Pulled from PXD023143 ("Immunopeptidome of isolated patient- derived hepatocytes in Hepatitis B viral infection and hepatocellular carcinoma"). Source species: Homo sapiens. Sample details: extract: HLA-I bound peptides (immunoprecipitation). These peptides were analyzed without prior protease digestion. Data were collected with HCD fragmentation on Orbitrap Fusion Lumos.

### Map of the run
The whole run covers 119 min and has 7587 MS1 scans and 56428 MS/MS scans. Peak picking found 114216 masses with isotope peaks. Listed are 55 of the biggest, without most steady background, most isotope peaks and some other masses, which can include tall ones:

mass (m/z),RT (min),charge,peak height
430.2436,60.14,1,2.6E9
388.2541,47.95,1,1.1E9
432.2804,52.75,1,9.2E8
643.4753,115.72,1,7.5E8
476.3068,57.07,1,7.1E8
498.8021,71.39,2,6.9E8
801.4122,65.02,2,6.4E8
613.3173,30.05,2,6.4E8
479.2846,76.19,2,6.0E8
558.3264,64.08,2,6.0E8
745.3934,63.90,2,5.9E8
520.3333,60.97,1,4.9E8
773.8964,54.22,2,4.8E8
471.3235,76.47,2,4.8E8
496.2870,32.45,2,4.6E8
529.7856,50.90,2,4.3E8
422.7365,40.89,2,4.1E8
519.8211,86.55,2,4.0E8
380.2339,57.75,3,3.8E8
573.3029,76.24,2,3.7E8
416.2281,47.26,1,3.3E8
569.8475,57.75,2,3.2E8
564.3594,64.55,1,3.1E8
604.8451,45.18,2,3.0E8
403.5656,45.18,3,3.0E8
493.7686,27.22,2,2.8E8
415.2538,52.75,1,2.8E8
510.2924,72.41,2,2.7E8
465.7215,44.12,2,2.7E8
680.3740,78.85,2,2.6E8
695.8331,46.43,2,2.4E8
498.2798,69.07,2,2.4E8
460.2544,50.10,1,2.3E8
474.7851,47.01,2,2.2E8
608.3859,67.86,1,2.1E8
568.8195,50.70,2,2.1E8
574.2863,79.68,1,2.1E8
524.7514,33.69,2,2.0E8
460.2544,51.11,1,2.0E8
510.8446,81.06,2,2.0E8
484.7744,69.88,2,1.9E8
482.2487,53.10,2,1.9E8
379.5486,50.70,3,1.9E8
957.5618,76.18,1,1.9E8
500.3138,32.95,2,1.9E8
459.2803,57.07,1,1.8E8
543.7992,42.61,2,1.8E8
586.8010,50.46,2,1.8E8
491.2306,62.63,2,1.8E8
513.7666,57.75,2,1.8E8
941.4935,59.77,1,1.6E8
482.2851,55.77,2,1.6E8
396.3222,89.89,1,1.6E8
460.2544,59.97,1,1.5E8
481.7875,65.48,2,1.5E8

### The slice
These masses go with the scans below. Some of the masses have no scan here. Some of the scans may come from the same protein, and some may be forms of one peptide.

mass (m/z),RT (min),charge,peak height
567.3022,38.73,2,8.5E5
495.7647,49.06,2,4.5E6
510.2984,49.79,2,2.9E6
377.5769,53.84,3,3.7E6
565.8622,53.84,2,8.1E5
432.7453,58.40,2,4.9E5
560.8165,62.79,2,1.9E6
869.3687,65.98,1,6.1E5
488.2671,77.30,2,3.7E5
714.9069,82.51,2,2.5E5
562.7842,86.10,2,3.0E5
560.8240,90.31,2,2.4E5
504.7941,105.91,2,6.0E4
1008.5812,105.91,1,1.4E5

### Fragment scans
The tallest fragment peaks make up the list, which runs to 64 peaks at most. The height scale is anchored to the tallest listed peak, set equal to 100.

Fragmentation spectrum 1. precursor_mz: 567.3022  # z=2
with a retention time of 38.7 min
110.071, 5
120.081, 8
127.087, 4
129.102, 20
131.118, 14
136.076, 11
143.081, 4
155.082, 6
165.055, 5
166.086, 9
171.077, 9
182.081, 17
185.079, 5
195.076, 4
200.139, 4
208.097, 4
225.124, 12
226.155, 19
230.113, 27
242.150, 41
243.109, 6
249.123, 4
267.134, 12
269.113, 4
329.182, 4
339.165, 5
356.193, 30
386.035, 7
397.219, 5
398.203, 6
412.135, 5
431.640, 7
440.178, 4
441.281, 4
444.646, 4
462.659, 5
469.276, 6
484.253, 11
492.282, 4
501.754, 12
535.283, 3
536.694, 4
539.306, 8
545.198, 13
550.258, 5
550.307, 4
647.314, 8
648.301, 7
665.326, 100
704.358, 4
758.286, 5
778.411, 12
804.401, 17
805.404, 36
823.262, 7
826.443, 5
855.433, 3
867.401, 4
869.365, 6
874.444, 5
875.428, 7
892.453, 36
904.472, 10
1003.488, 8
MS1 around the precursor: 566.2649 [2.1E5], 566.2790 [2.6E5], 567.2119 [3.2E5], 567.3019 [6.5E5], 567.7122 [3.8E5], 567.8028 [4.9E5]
Peptide: IQNLPKNGSY
Conf.: 99%
Ion assignments: 182.081 [y1], 269.113 [y2], 440.178 [y4], 665.326 [y6], 778.411 [y7], 892.453 [y8], 242.150 [b2], 356.193 [b3], 469.276 [b4], 550.258 [y5-H2O], 647.314 [y6-H2O], 648.301 [y6-NH3], 874.444 [y8-H2O], 875.428 [y8-NH3], 1003.488 [y9-NH3], 501.754 [y9-H2O 2+], 225.124 [b2-NH3], 339.165 [b3-NH3], 441.281 [a4], 226.155 [internal-PK], 243.109 [internal-QN], 397.219 [internal-PKNG], 484.253 [internal-PKNGS], 136.076 [Y immonium]

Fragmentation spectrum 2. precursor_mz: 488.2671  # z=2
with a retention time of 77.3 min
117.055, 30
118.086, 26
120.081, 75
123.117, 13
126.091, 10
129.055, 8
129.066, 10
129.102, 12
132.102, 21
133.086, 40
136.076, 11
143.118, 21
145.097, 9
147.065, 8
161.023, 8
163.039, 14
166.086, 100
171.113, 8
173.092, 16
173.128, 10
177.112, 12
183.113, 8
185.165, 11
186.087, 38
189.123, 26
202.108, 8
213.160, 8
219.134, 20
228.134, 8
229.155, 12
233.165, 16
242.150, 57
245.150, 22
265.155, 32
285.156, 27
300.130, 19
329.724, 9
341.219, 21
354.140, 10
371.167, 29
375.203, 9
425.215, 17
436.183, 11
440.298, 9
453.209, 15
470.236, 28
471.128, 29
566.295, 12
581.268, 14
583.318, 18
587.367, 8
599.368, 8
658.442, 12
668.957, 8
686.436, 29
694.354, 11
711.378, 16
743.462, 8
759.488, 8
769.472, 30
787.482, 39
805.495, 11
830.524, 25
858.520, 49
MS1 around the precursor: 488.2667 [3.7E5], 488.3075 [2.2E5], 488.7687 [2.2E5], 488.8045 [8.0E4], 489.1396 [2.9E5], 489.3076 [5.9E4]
Peptide: GQNAVLQVF
Conf.: 99%
Ion assignments: 166.086 [y1], 265.155 [y2], 186.087 [b2], 300.130 [b3], 371.167 [b4], 470.236 [b5], 583.318 [b6], 711.378 [b7], 375.203 [y3-H2O], 354.140 [b4-NH3], 453.209 [b5-NH3], 566.295 [b6-NH3], 694.354 [b7-NH3], 285.156 [internal-NAV], 341.219 [internal-VLQ], 120.081 [F immonium]

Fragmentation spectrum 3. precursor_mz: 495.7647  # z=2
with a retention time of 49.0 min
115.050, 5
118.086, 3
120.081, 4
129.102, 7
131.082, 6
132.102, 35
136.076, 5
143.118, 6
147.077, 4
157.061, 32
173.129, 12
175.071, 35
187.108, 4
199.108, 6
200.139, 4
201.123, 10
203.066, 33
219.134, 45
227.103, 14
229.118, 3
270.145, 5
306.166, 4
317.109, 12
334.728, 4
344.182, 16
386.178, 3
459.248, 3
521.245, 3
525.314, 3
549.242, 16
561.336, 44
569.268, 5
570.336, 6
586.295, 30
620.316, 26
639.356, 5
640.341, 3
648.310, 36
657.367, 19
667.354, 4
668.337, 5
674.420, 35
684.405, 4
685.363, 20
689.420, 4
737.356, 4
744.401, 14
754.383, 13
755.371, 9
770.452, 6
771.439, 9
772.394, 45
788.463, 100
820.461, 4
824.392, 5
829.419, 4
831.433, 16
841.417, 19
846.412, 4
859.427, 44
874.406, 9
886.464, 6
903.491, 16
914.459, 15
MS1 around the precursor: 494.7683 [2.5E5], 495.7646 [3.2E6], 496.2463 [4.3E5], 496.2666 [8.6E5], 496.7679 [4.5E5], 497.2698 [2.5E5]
Peptide: SDNLRVSSL
Conf.: 99%
Ion assignments: 132.102 [y1], 219.134 [y2], 306.166 [y3], 561.336 [y5], 674.420 [y6], 788.463 [y7], 903.491 [y8], 203.066 [b2], 317.109 [b3], 586.295 [b5], 685.363 [b6], 772.394 [b7], 859.427 [b8], 201.123 [y2-H2O], 770.452 [y7-H2O], 771.439 [y7-NH3], 886.464 [y8-NH3], 569.268 [b5-NH3], 667.354 [b6-H2O], 668.337 [b6-NH3], 754.383 [b7-H2O], 755.371 [b7-NH3], 841.417 [b8-H2O], 175.071 [a2], 657.367 [a6], 744.401 [a7], 831.433 [a8], 187.108 [internal-VS]

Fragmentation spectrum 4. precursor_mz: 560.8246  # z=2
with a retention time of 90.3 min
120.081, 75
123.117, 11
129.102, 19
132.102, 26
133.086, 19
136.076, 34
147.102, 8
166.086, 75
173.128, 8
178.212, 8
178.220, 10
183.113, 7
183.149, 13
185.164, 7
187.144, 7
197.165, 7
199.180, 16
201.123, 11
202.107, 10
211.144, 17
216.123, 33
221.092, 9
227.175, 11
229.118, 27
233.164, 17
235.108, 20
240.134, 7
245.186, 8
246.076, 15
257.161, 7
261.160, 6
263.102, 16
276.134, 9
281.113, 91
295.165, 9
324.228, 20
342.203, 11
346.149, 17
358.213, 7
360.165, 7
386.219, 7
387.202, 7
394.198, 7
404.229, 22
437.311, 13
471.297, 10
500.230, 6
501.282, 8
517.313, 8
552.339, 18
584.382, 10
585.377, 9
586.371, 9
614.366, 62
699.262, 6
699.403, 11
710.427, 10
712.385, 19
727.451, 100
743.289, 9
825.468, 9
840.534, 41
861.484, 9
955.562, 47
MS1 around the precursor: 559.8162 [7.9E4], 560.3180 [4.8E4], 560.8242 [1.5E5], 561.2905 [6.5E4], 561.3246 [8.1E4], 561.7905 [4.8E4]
Peptide: KQFPILLDF
Conf.: 99%
Ion assignments: 166.086 [y1], 281.113 [y2], 394.198 [y3], 257.161 [b2], 404.229 [b3], 501.282 [b4], 614.366 [b5], 727.451 [b6], 840.534 [b7], 955.562 [b8], 263.102 [y2-H2O], 699.403 [y6-H2O], 240.134 [b2-NH3], 386.219 [b3-H2O], 387.202 [b3-NH3], 710.427 [b6-NH3], 586.371 [a5], 183.149 [internal-PI-CO], 199.180 [internal-IL-CO], 201.123 [internal-LD-CO], 211.144 [internal-PI], 227.175 [internal-IL], 229.118 [internal-LD], 276.134 [internal-QF], 324.228 [internal-PIL], 342.203 [internal-LLD], 358.213 [internal-FPI], 437.311 [internal-PILL], 471.297 [internal-FPIL], 552.339 [internal-PILLD], 120.081 [F immonium]

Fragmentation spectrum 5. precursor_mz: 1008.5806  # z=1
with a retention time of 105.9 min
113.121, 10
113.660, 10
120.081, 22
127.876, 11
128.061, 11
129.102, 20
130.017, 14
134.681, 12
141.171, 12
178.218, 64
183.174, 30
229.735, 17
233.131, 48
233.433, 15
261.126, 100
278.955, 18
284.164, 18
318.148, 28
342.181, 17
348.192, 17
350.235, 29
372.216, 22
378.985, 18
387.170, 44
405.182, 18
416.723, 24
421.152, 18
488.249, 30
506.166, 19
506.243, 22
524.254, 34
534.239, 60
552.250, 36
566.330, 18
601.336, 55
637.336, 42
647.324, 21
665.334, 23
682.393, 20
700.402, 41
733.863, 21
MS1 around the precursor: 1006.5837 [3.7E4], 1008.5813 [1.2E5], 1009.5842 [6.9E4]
Peptide: M[Oxidation]LGSFIVLL
Conf.: 99%
Ion assignments: 261.126 [b2], 318.148 [b3], 405.182 [b4], 552.250 [b5], 665.334 [b6], 387.170 [b4-H2O], 488.249 [b5-CH4SO], 534.239 [b5-H2O], 601.336 [b6-CH4SO], 647.324 [b6-H2O], 700.402 [b7-CH4SO], 233.131 [a2], 524.254 [a5], 637.336 [a6], 348.192 [internal-SFI], 120.081 [F immonium]

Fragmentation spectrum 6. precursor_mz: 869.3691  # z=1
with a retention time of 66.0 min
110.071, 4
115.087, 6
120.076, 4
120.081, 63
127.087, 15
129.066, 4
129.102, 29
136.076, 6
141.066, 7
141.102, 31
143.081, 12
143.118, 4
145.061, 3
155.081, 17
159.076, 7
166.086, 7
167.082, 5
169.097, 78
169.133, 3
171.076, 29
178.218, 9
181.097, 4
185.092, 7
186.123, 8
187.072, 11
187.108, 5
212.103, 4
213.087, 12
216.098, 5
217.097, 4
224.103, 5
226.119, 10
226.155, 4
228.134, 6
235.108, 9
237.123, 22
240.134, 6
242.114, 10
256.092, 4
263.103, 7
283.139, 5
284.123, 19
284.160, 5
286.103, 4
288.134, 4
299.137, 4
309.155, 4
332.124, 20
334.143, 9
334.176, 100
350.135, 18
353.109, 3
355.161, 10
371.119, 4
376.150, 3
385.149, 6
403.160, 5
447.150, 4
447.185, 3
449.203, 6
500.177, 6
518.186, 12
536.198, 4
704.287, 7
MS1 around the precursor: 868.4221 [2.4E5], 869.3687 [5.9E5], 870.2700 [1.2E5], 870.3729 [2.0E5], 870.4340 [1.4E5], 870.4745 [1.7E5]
Peptide: ADFSDPAF
Conf.: 99%
Ion assignments: 166.086 [y1], 237.123 [y2], 334.176 [y3], 449.203 [y4], 187.072 [b2], 334.143 [b3], 536.198 [b5], 704.287 [b7], 403.160 [b4-H2O], 518.186 [b5-H2O], 159.076 [a2], 284.123 [internal-DPA], 332.124 [internal-DFS-H2O], 350.135 [internal-DFS], 447.185 [internal-FSDP], 120.081 [F immonium]

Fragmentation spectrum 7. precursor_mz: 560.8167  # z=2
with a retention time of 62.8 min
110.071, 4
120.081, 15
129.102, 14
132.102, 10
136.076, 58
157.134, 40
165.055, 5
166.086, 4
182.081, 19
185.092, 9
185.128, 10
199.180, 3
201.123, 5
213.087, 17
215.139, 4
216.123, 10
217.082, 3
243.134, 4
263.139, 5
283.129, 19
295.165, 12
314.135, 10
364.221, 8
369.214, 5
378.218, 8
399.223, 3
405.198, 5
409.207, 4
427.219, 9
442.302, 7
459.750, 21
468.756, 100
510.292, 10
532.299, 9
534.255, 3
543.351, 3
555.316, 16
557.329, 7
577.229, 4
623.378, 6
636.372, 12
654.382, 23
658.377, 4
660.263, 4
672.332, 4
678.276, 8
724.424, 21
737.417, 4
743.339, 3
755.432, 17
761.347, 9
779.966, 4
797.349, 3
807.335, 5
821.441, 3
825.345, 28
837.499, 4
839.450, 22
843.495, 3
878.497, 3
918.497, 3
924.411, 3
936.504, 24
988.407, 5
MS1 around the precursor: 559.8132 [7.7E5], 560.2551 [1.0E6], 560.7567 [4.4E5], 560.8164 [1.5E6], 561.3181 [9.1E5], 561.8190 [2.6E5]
Peptide: ALPDTLKVTY
Conf.: 99%
Ion assignments: 182.081 [y1], 283.129 [y2], 510.292 [y4], 623.378 [y5], 724.424 [y6], 839.450 [y7], 936.504 [y8], 468.756 [y8 2+], 185.128 [b2], 821.441 [y7-H2O], 918.497 [y8-H2O], 459.750 [y8-H2O 2+], 157.134 [a2], 185.092 [internal-PD-CO], 201.123 [internal-VT], 213.087 [internal-PD], 215.139 [internal-TL], 217.082 [internal-DT], 314.135 [internal-PDT], 427.219 [internal-LPDT], 442.302 [internal-TLKV], 555.316 [internal-PDTLK], 654.382 [internal-PDTLKV], 136.076 [Y immonium]
Likely interfering peptide: KAM[Oxidation]DDTFYL (2+, m/z 560.26): 132.102 [y1], 295.165 [y2], 577.229 [b5], 678.276 [b6], 825.345 [b7], 988.407 [b8]

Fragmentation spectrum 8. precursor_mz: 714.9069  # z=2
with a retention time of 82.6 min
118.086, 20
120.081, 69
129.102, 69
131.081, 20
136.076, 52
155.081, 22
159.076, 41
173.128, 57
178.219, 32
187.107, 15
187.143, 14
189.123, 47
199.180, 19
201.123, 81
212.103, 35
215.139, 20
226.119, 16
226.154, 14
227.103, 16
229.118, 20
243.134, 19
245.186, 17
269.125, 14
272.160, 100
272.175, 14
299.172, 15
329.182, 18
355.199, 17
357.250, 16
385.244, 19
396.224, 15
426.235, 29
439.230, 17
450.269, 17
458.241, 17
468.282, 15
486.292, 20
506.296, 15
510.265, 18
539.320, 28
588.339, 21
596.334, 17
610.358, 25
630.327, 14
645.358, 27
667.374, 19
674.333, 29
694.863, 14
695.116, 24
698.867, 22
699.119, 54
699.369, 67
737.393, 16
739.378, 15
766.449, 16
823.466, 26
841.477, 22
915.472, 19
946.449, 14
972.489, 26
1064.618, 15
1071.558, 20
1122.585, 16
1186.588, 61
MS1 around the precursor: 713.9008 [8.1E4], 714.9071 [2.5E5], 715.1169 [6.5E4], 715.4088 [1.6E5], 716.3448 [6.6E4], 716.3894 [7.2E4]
Peptide: SLALTAAGVGLGAASAV
Conf.: 99%
Ion assignments: 118.086 [y1], 189.123 [y2], 588.339 [y7], 645.358 [y8], 201.123 [b2], 272.160 [b3], 385.244 [b4], 486.292 [b5], 841.477 [b10], 329.182 [y4-H2O], 468.282 [b5-H2O], 539.320 [b6-H2O], 610.358 [b7-H2O], 667.374 [b8-H2O], 766.449 [b9-H2O], 823.466 [b10-H2O], 1064.618 [b13-H2O], 173.128 [a2], 357.250 [a4], 299.172 [internal-AAGV]

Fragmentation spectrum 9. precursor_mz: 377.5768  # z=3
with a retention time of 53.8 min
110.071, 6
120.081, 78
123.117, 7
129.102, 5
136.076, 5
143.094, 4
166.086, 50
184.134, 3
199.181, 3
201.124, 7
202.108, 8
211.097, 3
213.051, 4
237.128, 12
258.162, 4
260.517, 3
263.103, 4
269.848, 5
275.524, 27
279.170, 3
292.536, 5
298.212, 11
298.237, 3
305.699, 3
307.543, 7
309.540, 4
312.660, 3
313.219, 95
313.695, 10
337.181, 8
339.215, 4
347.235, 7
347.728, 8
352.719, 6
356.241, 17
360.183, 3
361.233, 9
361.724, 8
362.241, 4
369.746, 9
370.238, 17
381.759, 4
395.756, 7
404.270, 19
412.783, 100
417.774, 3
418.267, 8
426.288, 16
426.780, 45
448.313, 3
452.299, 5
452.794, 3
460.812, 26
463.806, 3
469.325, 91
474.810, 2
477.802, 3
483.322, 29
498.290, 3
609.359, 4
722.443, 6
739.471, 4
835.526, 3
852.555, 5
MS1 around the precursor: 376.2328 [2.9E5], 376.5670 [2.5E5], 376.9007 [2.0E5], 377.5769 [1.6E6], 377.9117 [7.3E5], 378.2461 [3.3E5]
Peptide: GQRRKLLLF
Conf.: 99%
Ion assignments: 166.086 [y1], 279.170 [y2], 498.290 [b4], 313.695 [b5 2+], 739.471 [b6], 370.238 [b6 2+], 852.555 [b7], 426.780 [b7 2+], 483.322 [b8 2+], 609.359 [b5-NH3], 722.443 [b6-NH3], 361.233 [b6-H2O 2+], 361.724 [b6-NH3 2+], 835.526 [b7-NH3], 417.774 [b7-H2O 2+], 418.267 [b7-NH3 2+], 474.810 [b8-NH3 2+], 120.081 [F immonium]

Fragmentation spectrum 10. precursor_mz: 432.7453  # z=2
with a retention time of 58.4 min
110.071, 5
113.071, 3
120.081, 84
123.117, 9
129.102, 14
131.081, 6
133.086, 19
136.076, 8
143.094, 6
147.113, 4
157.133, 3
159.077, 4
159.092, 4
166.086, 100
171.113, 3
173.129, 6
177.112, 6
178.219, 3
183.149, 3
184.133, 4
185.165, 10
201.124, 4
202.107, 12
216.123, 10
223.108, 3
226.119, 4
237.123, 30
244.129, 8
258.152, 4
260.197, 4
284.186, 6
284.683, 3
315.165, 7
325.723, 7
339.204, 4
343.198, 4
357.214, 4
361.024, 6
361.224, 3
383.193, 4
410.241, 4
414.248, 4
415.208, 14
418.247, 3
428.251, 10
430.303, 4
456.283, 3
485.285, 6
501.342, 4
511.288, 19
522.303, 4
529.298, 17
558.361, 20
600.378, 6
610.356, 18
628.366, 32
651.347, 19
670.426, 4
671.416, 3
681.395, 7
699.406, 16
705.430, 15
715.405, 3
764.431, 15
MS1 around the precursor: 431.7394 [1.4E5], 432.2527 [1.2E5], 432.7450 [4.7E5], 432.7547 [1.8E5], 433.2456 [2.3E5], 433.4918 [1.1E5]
Peptide: KDLATVAF
Conf.: 95%
Ion assignments: 166.086 [y1], 237.123 [y2], 244.129 [b2], 357.214 [b3], 428.251 [b4], 529.298 [b5], 628.366 [b6], 699.406 [b7], 226.119 [b2-H2O], 339.204 [b3-H2O], 410.241 [b4-H2O], 511.288 [b5-H2O], 610.356 [b6-H2O], 681.395 [b7-H2O], 171.113 [internal-VA], 173.129 [internal-TV-CO], 201.124 [internal-TV], 343.198 [internal-ATVA], 120.081 [F immonium]
Likely interfering peptide: GTFGAGLLK (2+, m/z 432.25): 147.113 [y1], 159.077 [b2], 260.197 [y2], 430.303 [y4], 501.342 [y5], 558.361 [y6], 705.430 [y7]

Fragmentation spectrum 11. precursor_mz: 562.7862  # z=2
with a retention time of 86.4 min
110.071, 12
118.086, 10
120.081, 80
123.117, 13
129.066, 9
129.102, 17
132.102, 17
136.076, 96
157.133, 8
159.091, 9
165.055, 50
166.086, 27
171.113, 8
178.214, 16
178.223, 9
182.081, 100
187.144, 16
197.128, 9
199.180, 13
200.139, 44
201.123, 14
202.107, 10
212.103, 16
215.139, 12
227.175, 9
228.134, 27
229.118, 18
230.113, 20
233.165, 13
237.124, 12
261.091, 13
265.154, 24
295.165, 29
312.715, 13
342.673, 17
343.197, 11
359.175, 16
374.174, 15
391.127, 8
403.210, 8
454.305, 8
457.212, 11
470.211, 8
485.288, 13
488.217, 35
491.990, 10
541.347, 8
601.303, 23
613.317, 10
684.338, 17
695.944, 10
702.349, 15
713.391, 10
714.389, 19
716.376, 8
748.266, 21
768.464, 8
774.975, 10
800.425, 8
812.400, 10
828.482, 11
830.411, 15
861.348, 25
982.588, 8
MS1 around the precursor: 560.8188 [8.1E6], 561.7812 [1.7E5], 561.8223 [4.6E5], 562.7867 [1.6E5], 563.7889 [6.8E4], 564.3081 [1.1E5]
Peptide: NLMELTQIY
Conf.: 99%
Ion assignments: 182.081 [y1], 295.165 [y2], 228.134 [b2], 359.175 [b3], 488.217 [b4], 601.303 [b5], 702.349 [b6], 830.411 [b7], 470.211 [b4-H2O], 684.338 [b6-H2O], 812.400 [b7-H2O], 200.139 [a2], 343.197 [internal-LTQ], 374.174 [internal-LME], 136.076 [Y immonium]

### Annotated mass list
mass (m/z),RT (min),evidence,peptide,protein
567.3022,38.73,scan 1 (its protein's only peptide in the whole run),IQNLPKNGSY,ACBD4 (rests on one peptide)
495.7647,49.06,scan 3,SDNLRVSSL,TMPRSS3
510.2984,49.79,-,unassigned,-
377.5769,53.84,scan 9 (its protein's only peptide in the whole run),GQRRKLLLF,HNRNPUL2 (rests on one peptide)
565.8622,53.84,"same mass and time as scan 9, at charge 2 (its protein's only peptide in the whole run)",GQRRKLLLF,HNRNPUL2 (rests on one peptide)
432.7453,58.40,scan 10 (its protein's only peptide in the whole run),KDLATVAF,CTBP2 (rests on one peptide)
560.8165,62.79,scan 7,ALPDTLKVTY,ITGB2
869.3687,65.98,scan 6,ADFSDPAF,SERPIND1
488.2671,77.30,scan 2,GQNAVLQVF,TMPRSS3
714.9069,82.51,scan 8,SLALTAAGVGLGAASAV,APOL3
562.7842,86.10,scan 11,NLMELTQIY,APOL3
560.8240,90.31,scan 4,KQFPILLDF,SERPIND1
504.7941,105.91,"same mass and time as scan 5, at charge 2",M[Oxidation]LGSFIVLL,SLC17A4
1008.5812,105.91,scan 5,M[Oxidation]LGSFIVLL,SLC17A4

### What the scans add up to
- Scans 2 and 3: 2 peptides of Transmembrane protease serine 3 (TMPRSS3, P57727). These scans cover residues 112-120 and 153-161 of its 454 residues.
- Scans 4 and 6: 2 peptides of Heparin cofactor 2 (SERPIND1, P05546). These scans cover residues 228-236 and 251-258 of its 499 residues.
- Scans 8 and 11: 2 peptides of Apolipoprotein L3 (APOL3, O95236). These scans cover residues 216-232 and 385-393 of its 402 residues.